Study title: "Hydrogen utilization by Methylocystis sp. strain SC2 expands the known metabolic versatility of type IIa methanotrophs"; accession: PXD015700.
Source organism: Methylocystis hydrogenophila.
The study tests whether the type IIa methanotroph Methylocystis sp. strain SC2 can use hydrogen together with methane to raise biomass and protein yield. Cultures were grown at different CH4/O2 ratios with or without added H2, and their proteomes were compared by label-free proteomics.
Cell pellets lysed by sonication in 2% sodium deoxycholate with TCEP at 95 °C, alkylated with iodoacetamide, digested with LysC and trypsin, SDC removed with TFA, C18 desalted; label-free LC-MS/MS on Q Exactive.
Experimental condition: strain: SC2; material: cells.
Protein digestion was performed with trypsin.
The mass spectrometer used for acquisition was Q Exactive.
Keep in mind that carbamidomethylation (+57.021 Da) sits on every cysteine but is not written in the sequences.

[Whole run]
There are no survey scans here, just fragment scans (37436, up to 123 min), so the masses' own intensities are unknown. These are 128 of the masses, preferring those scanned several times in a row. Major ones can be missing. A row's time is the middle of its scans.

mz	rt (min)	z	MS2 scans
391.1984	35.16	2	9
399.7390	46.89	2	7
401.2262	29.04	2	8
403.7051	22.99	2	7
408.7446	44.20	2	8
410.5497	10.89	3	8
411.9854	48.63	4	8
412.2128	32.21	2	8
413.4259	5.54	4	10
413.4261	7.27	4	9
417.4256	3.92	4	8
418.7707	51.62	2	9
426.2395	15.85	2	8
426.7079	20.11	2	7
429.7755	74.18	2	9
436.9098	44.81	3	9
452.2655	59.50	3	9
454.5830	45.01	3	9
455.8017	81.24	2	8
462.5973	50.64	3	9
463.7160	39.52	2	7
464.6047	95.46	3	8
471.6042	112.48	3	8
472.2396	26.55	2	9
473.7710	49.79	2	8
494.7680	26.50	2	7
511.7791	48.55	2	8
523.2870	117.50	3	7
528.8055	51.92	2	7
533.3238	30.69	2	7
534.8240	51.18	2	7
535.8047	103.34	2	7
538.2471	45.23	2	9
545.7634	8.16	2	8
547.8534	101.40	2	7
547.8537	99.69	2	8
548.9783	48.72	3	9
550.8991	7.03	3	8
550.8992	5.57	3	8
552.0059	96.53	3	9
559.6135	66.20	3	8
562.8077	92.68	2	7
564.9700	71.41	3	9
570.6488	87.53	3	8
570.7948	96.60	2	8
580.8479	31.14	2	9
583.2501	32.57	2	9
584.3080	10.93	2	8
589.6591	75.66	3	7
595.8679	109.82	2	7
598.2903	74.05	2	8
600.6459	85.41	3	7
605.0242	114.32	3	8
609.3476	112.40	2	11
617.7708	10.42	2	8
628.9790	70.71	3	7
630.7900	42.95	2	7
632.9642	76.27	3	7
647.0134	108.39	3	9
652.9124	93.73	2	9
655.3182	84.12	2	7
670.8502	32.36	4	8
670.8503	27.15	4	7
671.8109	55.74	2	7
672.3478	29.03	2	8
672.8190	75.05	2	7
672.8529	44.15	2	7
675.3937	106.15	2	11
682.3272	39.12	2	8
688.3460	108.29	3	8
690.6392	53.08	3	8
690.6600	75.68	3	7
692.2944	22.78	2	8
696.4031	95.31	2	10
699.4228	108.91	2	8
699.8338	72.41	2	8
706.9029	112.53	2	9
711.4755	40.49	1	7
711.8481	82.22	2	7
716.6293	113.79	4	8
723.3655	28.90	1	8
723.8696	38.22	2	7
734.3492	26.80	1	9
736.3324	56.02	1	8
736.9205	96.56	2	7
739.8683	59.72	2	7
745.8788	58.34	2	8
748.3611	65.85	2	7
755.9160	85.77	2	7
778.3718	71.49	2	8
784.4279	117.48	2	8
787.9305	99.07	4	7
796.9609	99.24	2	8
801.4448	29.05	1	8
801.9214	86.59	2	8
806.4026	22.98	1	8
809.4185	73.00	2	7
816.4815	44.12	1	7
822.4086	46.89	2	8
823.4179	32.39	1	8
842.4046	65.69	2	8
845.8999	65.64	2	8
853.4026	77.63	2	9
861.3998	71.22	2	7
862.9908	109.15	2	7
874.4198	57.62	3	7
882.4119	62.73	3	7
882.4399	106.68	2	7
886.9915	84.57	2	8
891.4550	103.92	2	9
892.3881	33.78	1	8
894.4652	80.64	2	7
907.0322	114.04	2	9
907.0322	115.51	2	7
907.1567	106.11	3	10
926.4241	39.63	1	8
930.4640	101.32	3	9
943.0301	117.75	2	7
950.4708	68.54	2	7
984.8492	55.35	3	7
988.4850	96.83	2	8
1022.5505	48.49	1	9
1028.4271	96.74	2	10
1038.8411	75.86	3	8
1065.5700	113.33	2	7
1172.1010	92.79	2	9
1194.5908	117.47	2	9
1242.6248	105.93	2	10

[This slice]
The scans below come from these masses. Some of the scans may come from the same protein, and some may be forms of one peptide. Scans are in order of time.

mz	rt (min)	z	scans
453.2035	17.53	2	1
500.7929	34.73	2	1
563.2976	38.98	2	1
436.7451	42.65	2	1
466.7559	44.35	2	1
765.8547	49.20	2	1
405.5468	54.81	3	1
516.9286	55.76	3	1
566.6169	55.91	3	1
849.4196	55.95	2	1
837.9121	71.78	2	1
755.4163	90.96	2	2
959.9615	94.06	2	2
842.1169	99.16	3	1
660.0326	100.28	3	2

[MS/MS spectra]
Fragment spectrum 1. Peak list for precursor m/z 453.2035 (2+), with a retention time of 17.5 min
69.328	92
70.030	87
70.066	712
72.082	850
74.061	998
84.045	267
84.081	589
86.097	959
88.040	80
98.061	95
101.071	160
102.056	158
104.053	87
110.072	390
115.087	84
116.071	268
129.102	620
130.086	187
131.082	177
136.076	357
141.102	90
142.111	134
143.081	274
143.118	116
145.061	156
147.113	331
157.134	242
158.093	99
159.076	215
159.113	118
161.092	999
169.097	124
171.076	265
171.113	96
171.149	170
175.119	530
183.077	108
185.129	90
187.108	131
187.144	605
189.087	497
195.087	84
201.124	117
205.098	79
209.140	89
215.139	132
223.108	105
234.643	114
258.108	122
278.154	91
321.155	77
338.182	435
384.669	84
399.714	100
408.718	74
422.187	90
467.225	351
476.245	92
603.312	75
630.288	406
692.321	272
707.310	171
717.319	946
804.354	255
Assigned peaks: y1 = 175.119, y2 = 338.182, y3 = 467.225, y4 = 630.288, y5 = 717.319, y6 = 804.354, b2 = 189.087, y1-NH3 = 158.093, y2-NH3 = 321.155, b2-H2O = 171.076, b3-H2O = 258.108, a1 = 74.061, a2 = 161.092, immonium E-H2O = 84.045, immonium E = 102.056, immonium Y = 136.076
Shortlist:
- TSSYEYR - 0.99

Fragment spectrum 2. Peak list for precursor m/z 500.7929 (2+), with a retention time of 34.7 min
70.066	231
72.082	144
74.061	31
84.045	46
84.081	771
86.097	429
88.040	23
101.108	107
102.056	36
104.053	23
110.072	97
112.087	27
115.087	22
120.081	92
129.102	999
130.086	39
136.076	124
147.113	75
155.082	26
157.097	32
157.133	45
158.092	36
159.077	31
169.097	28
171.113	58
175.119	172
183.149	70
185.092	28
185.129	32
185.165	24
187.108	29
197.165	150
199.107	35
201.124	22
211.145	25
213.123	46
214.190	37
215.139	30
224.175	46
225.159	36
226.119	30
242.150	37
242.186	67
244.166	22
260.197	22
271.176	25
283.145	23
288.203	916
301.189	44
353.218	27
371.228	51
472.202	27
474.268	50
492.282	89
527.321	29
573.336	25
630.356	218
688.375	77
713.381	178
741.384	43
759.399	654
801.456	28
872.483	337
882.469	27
Assigned peaks: y1 = 175.119, y2 = 288.203, y4 = 474.268, y5 = 573.336, y6 = 630.356, y7 = 759.399, y8 = 872.483, b2 = 242.186, b3 = 371.228, b5 = 527.321, b7 = 713.381, y1-NH3 = 158.092, y2-NH3 = 271.176, y7-H2O = 741.384, b2-H2O = 224.175, b2-NH3 = 225.159, b3-H2O = 353.218, a1 = 101.108, a2 = 214.190, precursor-NH3 2+ = 492.282, int(GV-CO) = 129.102, int(GV) = 157.097, int(VA) = 171.113, immonium V = 72.082, immonium E-H2O = 84.045, immonium K-NH3 = 84.081, immonium L/I = 86.097, immonium D = 88.040, immonium E = 102.056, immonium R-NH3 = 112.087
Shortlist:
- KIEGVADLR - 0.99

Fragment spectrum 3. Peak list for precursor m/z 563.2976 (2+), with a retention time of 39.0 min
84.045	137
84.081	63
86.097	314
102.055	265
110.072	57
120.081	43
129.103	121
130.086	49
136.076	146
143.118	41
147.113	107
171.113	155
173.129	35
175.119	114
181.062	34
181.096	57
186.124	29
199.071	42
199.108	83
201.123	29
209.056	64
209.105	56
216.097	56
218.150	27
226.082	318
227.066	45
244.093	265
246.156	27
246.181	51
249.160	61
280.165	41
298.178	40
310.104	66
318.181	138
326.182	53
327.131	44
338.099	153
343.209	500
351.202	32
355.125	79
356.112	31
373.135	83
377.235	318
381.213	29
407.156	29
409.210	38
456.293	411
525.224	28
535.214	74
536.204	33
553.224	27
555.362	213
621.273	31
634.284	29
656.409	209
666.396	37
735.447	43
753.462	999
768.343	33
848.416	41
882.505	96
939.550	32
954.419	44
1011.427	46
Assigned peaks: y1 = 175.119, y2 = 246.156, y3 = 343.209, y4 = 456.293, y5 = 555.362, y6 = 656.409, y7 = 753.462, y7 2+ = 377.235, y8 = 882.505, b2 = 244.093, b3 = 373.135, y3-NH3 = 326.182, y7-H2O = 735.447, b2-H2O = 226.082, b2-NH3 = 227.066, b3-H2O = 355.125, b3-NH3 = 356.112, b5-H2O = 553.224, a1 = 102.055, a2 = 216.097, int(PT-CO) = 171.113, int(TV-CO) = 173.129, int(PT-H2O) = 181.096, int(PT) = 199.108, int(TV) = 201.123, int(PTV-H2O) = 280.165, int(PTV) = 298.178, immonium E-H2O = 84.045, immonium L/I = 86.097
Shortlist:
- ENEPTVLPAR - 0.99

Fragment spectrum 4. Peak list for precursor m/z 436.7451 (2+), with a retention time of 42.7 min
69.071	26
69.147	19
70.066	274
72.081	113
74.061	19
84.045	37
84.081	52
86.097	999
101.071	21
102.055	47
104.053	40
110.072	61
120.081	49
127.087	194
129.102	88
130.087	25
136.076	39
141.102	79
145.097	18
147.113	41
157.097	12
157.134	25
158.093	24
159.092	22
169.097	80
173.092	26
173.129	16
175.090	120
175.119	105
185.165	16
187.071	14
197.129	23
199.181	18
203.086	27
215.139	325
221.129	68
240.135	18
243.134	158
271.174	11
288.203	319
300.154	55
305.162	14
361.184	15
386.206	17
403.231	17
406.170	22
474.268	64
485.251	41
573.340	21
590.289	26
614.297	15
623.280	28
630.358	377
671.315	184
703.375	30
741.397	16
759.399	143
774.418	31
Relative to scan 2, this peptide measures about 128.10 Da lighter. Shared peaks include scan 2's y1, y2, y4, y5, y6 and y7. Shifted by that mass: scan 2's b3 to 243.134 (b2 here).
Assigned peaks: y1 = 175.119, y2 = 288.203, y3 = 403.231, y4 = 474.268, y5 = 573.340, y6 = 630.358, y7 = 759.399, b2 = 243.134, b3 = 300.154, y1-NH3 = 158.093, y2-NH3 = 271.174, y3-NH3 = 386.206, a2 = 215.139, int(GV-CO) = 129.102, int(GV) = 157.097, int(EG) = 187.071, immonium V = 72.081, immonium E-H2O = 84.045, immonium L/I = 86.097, immonium E = 102.055
Shortlist:
- IEGVADLR - 0.99

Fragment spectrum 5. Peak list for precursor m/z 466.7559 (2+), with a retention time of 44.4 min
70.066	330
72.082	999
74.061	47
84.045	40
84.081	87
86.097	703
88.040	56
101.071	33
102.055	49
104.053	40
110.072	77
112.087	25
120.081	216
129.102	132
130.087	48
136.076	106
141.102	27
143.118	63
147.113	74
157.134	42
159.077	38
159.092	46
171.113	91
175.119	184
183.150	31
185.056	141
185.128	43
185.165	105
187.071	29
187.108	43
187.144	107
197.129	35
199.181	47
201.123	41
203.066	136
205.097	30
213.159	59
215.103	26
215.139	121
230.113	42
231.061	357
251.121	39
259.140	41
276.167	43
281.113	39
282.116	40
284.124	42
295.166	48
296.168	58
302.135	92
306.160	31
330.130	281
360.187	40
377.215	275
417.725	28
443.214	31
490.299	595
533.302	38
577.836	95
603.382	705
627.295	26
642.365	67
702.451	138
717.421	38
Assigned peaks: y1 = 175.119, y2 = 276.167, y3 = 377.215, y4 = 490.299, y5 = 603.382, y6 = 702.451, b2 = 231.061, b3 = 330.130, b4 = 443.214, y2-NH3 = 259.140, y3-NH3 = 360.187, a1 = 88.040, a2 = 203.066, a3 = 302.135, int(VL-CO) = 185.165, int(DV-CO) = 187.108, int(LT-CO) = 187.144, int(LT-H2O) = 197.129, int(VL) = 213.159, int(DV) = 215.103, int(LT) = 215.139, immonium V = 72.082, immonium T = 74.061, immonium L/I = 86.097, immonium R-NH3 = 112.087
Shortlist:
- DDVLLTTR - 0.99

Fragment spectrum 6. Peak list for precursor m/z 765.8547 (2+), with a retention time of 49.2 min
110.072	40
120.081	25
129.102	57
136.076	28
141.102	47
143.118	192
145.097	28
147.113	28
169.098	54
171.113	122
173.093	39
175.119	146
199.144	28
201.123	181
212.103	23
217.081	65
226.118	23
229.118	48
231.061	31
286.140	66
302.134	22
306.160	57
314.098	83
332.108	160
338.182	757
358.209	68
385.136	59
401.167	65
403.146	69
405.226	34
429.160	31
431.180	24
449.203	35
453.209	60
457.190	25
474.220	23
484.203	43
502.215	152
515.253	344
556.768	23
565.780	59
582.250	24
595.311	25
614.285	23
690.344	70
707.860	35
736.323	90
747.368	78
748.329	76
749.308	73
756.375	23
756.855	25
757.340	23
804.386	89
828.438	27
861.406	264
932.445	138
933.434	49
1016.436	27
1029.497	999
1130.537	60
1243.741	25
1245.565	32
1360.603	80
Assigned peaks: y1 = 175.119, y2 = 306.160, y3 = 405.226, y6 = 690.344, y7 = 747.368, y8 = 804.386, y9 = 861.406, y10 = 932.445, y11 = 1029.497, y11 2+ = 515.253, y12 = 1130.537, y12 2+ = 565.780, y13 = 1245.565, y14 = 1360.603, b2 = 171.113, b3 = 286.140, b4 = 401.167, b5 = 502.215, y12-H2O 2+ = 556.768, y13-H2O 2+ = 614.285, b5-H2O = 484.203, a2 = 143.118, a5 = 474.220, precursor-H2O 2+ = 756.855, precursor-NH3 2+ = 757.340, int(PA-CO) = 141.102, int(PA) = 169.098, int(GGP) = 212.103, int(DT) = 217.081, int(PAG) = 226.118, int(DD) = 231.061, int(DDT-H2O) = 314.098, int(DDT) = 332.108, int(DDTP) = 429.160, int(VDDT) = 431.180
Shortlist:
- AVDDTPAGGGPGMVMR - 0.99

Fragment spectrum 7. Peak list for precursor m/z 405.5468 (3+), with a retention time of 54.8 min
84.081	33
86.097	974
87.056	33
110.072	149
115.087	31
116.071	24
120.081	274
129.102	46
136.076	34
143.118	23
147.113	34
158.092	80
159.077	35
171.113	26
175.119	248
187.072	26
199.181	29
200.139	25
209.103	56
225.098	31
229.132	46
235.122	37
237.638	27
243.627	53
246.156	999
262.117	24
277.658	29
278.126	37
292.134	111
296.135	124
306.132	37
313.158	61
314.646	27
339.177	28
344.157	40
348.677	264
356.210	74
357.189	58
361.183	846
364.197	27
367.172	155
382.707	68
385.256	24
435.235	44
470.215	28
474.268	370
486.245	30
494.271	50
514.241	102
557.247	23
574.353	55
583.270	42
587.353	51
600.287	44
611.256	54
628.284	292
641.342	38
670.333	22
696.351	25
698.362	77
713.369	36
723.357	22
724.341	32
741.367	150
Assigned peaks: y1 = 175.119, y2 = 246.156, y3 = 361.183, y4 = 474.268, y4 2+ = 237.638, y5 = 587.353, b2 = 159.077, b3 = 296.135, b4 = 367.172, b5 = 514.241, b6 = 628.284, b6 2+ = 314.646, b7 = 741.367, y1-NH3 = 158.092, y2-NH3 = 229.132, y3-NH3 = 344.157, b3-H2O = 278.126, b6-NH3 = 611.256, b6-NH3 2+ = 306.132, b7-H2O = 723.357, b7-NH3 = 724.341, a4 = 339.177, a5 = 486.245, a6 = 600.287, a7 = 713.369, int(DA) = 187.072, int(HA) = 209.103, int(SH) = 225.098, int(FN) = 262.117, int(HAFN) = 470.215, immonium L/I = 86.097, immonium N = 87.056, immonium H = 110.072, immonium F = 120.081
Shortlist:
- ASHAFNLLDAR - 0.99

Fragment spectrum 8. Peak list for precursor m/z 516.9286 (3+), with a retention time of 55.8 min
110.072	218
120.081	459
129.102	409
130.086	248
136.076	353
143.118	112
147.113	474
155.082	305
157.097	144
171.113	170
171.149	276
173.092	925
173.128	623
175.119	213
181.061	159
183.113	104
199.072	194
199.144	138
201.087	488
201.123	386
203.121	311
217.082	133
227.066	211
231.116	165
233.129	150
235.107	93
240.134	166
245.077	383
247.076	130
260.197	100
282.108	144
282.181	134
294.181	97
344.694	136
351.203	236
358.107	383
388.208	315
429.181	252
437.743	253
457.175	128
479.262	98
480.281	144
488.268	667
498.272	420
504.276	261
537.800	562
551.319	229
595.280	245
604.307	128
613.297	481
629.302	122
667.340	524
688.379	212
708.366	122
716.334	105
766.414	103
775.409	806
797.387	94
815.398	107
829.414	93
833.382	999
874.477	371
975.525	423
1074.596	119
Assigned peaks: y1 = 147.113, y2 = 260.197, y4 = 480.281, y5 = 551.319, y6 = 688.379, y6 2+ = 344.694, y7 = 775.409, y7 2+ = 388.208, y8 = 874.477, y8 2+ = 437.743, y9 = 975.525, y9 2+ = 488.268, y10 = 1074.596, y10 2+ = 537.800, b2 = 245.077, y1-H2O = 129.102, y1-NH3 = 130.086, y9-H2O 2+ = 479.262, b2-H2O = 227.066, b3-H2O = 358.107, b4-H2O = 457.175, a2 = 217.082, immonium H = 110.072, immonium Y = 136.076
Shortlist:
- EDMVVTVSHAGYIK - 0.99
Further peaks fit a co-eluting peptide: AEGYDFGFK/2 at m/z 517.23, with b2 = 201.087, y2 = 294.181, y3 = 351.203, y4 = 498.272, y5 = 613.297, y7 = 833.382

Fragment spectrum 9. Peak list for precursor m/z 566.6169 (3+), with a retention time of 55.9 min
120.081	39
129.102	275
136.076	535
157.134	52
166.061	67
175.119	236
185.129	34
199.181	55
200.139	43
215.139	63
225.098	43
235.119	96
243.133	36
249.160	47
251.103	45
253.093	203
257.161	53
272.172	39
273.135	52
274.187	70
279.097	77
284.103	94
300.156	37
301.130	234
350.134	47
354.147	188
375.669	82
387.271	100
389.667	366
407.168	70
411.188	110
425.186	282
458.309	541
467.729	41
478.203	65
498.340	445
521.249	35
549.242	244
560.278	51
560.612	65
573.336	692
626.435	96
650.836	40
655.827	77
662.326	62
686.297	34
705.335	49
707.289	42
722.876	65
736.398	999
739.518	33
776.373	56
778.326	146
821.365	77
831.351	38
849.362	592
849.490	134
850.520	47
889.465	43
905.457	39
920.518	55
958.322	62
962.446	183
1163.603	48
Assigned peaks: y1 = 175.119, y2 = 274.187, y3 = 387.271, y4 = 458.309, y5 = 573.336, y6 = 736.398, y7 = 849.490, y8 = 920.518, y11 = 1163.603, y12 2+ = 650.836, b2 = 301.130, b6 = 707.289, b6 2+ = 354.147, b7 = 778.326, b7 2+ = 389.667, b8 = 849.362, b8 2+ = 425.186, b9 = 962.446, y2-NH3 = 257.161, b8-H2O = 831.351, a2 = 273.135, a8 = 821.365, precursor-H2O 3+ = 560.612, int(AI-CO) = 157.134, int(AI) = 185.129, int(HP) = 235.119, int(YD-CO) = 251.103, int(YD) = 279.097, int(DAL) = 300.156, int(YDA) = 350.134, int(PHGD) = 407.168, int(PHGDA) = 478.203, int(PHGDAA) = 549.242, immonium Y = 136.076
Shortlist:
- YHPHGDAAIYDALVR - 0.99

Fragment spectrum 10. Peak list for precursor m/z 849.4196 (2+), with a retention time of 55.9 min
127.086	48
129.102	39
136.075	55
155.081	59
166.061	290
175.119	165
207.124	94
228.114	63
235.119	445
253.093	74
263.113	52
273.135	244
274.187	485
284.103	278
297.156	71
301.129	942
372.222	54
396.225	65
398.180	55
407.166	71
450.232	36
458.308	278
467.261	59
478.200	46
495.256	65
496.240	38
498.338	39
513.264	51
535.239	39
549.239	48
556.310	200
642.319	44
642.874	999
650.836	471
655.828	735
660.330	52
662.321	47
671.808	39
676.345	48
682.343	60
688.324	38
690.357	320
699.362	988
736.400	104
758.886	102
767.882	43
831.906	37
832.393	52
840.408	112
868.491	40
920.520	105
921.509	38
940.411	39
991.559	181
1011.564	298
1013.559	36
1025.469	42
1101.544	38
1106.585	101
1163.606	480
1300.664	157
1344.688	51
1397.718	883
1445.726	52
The same neutral mass as scan 9, in a different charge state and at about the same time. Recurring here: scan 9's b2, y1, y2, y4, y6, y8, y11 and y12 2+.
Assigned peaks: y1 = 175.119, y2 = 274.187, y4 = 458.308, y6 = 736.400, y8 = 920.520, y9 = 991.559, y10 = 1106.585, y11 = 1163.606, y12 = 1300.664, y12 2+ = 650.836, y13 = 1397.718, y13 2+ = 699.362, b2 = 301.129, b3 = 398.180, b4 = 535.239, y5-NH3 = 556.310, y12-NH3 2+ = 642.319, y13-H2O 2+ = 690.357, y14-H2O 2+ = 758.886, a2 = 273.135, int(HP-CO) = 207.124, int(HP) = 235.119, int(PHGD) = 407.166, int(PHGDAA) = 549.239, immonium Y = 136.075
Shortlist:
- YHPHGDAAIYDALVR - 0.99

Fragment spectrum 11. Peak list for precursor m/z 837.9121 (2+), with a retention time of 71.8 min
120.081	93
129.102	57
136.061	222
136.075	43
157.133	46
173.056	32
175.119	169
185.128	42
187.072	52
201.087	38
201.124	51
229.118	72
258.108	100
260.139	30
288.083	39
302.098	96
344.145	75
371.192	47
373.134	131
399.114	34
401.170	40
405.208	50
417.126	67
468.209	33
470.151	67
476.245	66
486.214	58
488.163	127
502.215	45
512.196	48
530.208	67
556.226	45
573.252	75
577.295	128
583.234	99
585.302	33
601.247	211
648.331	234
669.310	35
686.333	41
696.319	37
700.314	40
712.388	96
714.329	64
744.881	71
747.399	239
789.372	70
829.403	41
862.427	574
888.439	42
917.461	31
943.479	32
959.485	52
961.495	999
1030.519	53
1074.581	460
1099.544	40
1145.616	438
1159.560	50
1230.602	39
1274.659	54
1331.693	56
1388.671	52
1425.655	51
Assigned peaks: y1 = 175.119, y3 = 405.208, y4 = 476.245, y5 = 577.295, y6 = 648.331, y7 = 747.399, y8 = 862.427, y9 = 961.495, y10 = 1074.581, y11 = 1145.616, y12 = 1274.659, b2 = 229.118, b3 = 344.145, b4 = 401.170, b5 = 530.208, b6 = 601.247, b7 = 714.329, y9-H2O = 943.479, b5-H2O = 512.196, b6-H2O = 583.234, b7-H2O = 696.319, a2 = 201.124, a5 = 502.215, a6 = 573.252, a7 = 686.333, precursor-NH3 2+ = 829.403, int(AI-CO) = 157.133, int(DG) = 173.056, int(AI) = 185.128, int(GE) = 187.072, int(EA) = 201.087, int(GEA) = 258.108, int(DDG) = 288.083, int(DGE) = 302.098, int(GEAI) = 371.192, int(DGEA) = 373.134, int(DDGE) = 417.126
Shortlist:
- LDDGEAIVDVATATER - 0.99

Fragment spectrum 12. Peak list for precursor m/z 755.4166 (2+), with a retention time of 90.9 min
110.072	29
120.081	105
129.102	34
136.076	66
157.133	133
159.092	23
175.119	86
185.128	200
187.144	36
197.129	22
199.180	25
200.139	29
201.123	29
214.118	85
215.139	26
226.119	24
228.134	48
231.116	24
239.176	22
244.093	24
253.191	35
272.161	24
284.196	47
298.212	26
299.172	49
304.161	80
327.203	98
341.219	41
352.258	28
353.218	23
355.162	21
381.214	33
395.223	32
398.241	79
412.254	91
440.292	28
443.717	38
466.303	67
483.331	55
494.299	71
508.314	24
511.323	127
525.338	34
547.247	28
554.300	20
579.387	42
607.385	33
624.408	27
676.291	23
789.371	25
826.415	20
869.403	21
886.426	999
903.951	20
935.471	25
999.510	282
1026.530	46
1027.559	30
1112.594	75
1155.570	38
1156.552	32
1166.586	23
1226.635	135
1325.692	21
Assigned peaks: y1 = 175.119, y2 = 304.161, y4 = 547.247, y5 = 676.291, y6 = 789.371, y7 = 886.426, y7 2+ = 443.717, y8 = 999.510, y9 = 1112.594, y10 = 1226.635, b2 = 185.128, b3 = 284.196, b4 = 398.241, b5 = 511.323, b6 = 624.408, y7-NH3 = 869.403, b4-NH3 = 381.214, b5-NH3 = 494.299, b6-NH3 = 607.385, a2 = 157.133, a5 = 483.331, int(NL-CO) = 200.139, int(VN) = 214.118, int(NL) = 228.134, int(QN[Deamidated]) = 244.093, int(LVN) = 327.203, int(NLL) = 341.219
Shortlist:
- ALVNLLPLEQN[Deamidated]ER - 0.65
- ALVNLLPLEQ[Deamidated]NER - 0.35

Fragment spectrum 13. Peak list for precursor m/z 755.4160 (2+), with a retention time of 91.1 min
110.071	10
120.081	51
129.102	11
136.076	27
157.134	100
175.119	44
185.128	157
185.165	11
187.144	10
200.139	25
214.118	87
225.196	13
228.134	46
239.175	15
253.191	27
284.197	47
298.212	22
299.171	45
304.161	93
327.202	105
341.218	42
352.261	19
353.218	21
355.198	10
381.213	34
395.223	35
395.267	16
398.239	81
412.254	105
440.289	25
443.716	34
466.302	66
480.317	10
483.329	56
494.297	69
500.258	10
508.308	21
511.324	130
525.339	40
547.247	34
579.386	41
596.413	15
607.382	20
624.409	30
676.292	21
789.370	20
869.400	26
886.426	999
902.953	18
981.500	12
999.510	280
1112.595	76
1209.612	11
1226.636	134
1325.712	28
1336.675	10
Assigned peaks: y1 = 175.119, y2 = 304.161, y4 = 547.247, y5 = 676.292, y6 = 789.370, y7 = 886.426, y7 2+ = 443.716, y8 = 999.510, y8 2+ = 500.258, y9 = 1112.595, y10 = 1226.636, y11 = 1325.712, b2 = 185.128, b3 = 284.197, b4 = 398.239, b5 = 511.324, b6 = 624.409, y7-NH3 = 869.400, y8-H2O = 981.500, y10-NH3 = 1209.612, b4-NH3 = 381.213, b5-NH3 = 494.297, b6-NH3 = 607.382, a2 = 157.134, a5 = 483.329, a6 = 596.413, int(NL-CO) = 200.139, int(VN) = 214.118, int(NL) = 228.134, int(LVN) = 327.202, int(NLL) = 341.218, int(LVNL) = 440.289
Shortlist:
- ALVNLLPLEQN[Deamidated]ER - 0.65
- ALVNLLPLEQ[Deamidated]NER - 0.30

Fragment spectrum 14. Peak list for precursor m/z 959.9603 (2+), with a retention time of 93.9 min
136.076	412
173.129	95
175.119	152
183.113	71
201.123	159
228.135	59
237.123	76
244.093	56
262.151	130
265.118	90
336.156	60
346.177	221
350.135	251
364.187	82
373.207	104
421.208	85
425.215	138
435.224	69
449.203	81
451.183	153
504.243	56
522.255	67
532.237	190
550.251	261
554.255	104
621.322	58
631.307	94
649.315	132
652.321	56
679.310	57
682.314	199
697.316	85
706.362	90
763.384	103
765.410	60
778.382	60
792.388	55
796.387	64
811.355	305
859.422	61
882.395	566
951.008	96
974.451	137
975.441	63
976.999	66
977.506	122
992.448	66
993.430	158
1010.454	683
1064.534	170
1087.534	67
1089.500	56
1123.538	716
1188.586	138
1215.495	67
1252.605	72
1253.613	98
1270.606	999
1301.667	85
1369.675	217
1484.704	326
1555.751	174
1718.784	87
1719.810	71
Assigned peaks: y1 = 175.119, y2 = 262.151, y3 = 425.215, y4 = 554.255, y5 = 682.314, y6 = 811.355, y7 = 882.395, y8 = 1010.454, y9 = 1123.538, y10 = 1270.606, y11 = 1369.675, y12 = 1484.704, y13 = 1555.751, b2 = 201.123, b3 = 364.187, b4 = 435.224, b5 = 550.251, b6 = 649.315, b7 = 796.387, y8-H2O = 992.448, y8-NH3 = 993.430, y10-H2O = 1252.605, b2-H2O = 183.113, b3-H2O = 346.177, b5-H2O = 532.237, b6-H2O = 631.307, a2 = 173.129, a5 = 522.255, a6 = 621.322, int(TY-CO) = 237.123, int(TY) = 265.118, int(TYA) = 336.156, int(YAD) = 350.135, int(YADV) = 449.203, int(TYAD) = 451.183, immonium Y = 136.076, y10-H2O iso1 = 1253.613
Shortlist:
- VTYADVFLQAEQEYSR - 0.99

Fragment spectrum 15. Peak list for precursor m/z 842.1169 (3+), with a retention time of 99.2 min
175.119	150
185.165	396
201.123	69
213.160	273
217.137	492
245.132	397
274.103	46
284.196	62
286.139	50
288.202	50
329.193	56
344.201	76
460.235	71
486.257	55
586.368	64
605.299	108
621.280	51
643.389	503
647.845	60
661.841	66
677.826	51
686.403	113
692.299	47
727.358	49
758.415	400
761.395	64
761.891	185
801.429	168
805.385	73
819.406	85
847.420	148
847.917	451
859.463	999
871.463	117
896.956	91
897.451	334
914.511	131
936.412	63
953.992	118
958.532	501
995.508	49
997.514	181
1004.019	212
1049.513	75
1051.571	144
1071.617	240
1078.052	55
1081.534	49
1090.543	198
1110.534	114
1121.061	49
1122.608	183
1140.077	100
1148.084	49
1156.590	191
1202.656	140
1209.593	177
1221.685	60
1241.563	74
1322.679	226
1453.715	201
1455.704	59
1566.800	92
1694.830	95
Assigned peaks: y1 = 175.119, y2 = 288.202, y5 = 586.368, y6 = 643.389, y7 = 758.415, y8 = 859.463, y9 = 958.532, y10 = 1071.617, y11 = 1202.656, y19 2+ = 1004.019, y21 2+ = 1121.061, y22 2+ = 1156.590, b2 = 213.160, b3 = 284.196, b12 = 1209.593, b12 2+ = 605.299, b13 = 1322.679, b13 2+ = 661.841, b14 = 1453.715, b14 2+ = 727.358, b15 = 1566.800, y17-H2O 2+ = 896.956, y17-NH3 2+ = 897.451, y19-NH3 2+ = 995.508, y22-NH3 2+ = 1148.084, a2 = 185.165, int(VT) = 201.123, int(IM-CO) = 217.137, int(IM) = 245.132, int(TDG) = 274.103, int(MLV) = 344.201
Shortlist:
- LVASFPVGHGDEIMLVTDGGQLIR - 0.90

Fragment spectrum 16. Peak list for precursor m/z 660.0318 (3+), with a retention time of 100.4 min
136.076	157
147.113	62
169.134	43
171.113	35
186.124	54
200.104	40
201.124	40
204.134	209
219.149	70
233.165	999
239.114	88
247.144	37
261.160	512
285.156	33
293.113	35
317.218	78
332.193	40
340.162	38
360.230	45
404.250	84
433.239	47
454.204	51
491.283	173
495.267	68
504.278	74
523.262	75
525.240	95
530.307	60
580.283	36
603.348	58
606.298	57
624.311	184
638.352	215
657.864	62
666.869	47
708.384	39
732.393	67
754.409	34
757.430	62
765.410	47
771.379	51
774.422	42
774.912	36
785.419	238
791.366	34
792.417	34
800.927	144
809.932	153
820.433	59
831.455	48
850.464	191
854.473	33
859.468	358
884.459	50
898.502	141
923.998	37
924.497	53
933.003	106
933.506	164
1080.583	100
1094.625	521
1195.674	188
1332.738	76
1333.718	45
Assigned peaks: y1 = 147.113, y2 = 204.134, y3 = 317.218, y4 = 404.250, y5 = 491.283, y6 = 638.352, y7 = 785.419, y8 = 898.502, y10 = 1094.625, y11 = 1195.674, y12 = 1332.738, y12 2+ = 666.869, y14 2+ = 774.422, y15 2+ = 809.932, y16 2+ = 859.468, y17 2+ = 933.003, b2 = 261.160, b3 = 360.230, b8 = 884.459, b10 = 1080.583, y2-H2O = 186.124, y12-H2O 2+ = 657.864, y13-H2O 2+ = 708.384, y15-H2O 2+ = 800.927, y16-H2O 2+ = 850.464, y17-H2O 2+ = 923.998, y17-NH3 2+ = 924.497, b7-H2O = 765.410, a2 = 233.165, int(VA) = 171.113, int(SL) = 201.124, int(FV-CO) = 219.149, int(TH) = 239.114, int(FV) = 247.144, int(VAN) = 285.156, int(THT) = 340.162, int(NTHT) = 454.204, y17 2+ iso1 = 933.506
Shortlist:
- LFVANTHTPVLFFSSLGK - 0.99

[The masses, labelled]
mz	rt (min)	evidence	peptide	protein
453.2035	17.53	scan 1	TSSYEYR	gyrA
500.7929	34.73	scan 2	KIEGVADLR	gyrA
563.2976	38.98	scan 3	ENEPTVLPAR	gyrA
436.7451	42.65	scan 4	IEGVADLR	gyrA
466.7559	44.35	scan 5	DDVLLTTR	gyrA
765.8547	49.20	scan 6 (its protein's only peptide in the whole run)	AVDDTPAGGGPGMVMR	trmD (rests on one peptide)
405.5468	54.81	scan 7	ASHAFNLLDAR	glyQ
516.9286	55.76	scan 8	EDMVVTVSHAGYIK	gyrA
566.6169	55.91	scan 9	YHPHGDAAIYDALVR	gyrA
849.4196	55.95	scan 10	YHPHGDAAIYDALVR	gyrA
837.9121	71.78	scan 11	LDDGEAIVDVATATER	gyrA
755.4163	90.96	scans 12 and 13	ALVNLLPLEQN[Deamidated]ER (site uncertain)	gyrA
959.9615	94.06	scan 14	VTYADVFLQAEQEYSR	glyQ
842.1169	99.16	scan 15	LVASFPVGHGDEIMLVTDGGQLIR	gyrA
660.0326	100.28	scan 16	LFVANTHTPVLFFSSLGK	gyrA

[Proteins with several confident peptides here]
- Scans 1, 2, 3, 4, 5, 8, 9, 10, 11, 12, 13, 15 and 16: 11 peptides of DNA gyrase subunit A (gyrA, A0ABX6ED46, Methylocystis rosea). These scans cover residues 87-101, 163-172, 294-302, 538-551, 582-599, 619-631, 680-703, 815-821 and 842-865 of its 909 residues.
- Scans 7 and 14: 2 peptides of Glycine--tRNA ligase alpha subunit (glyQ, A0ABX6EHE5, Methylocystis rosea). These scans cover residues 199-214 and 264-274 of its 310 residues.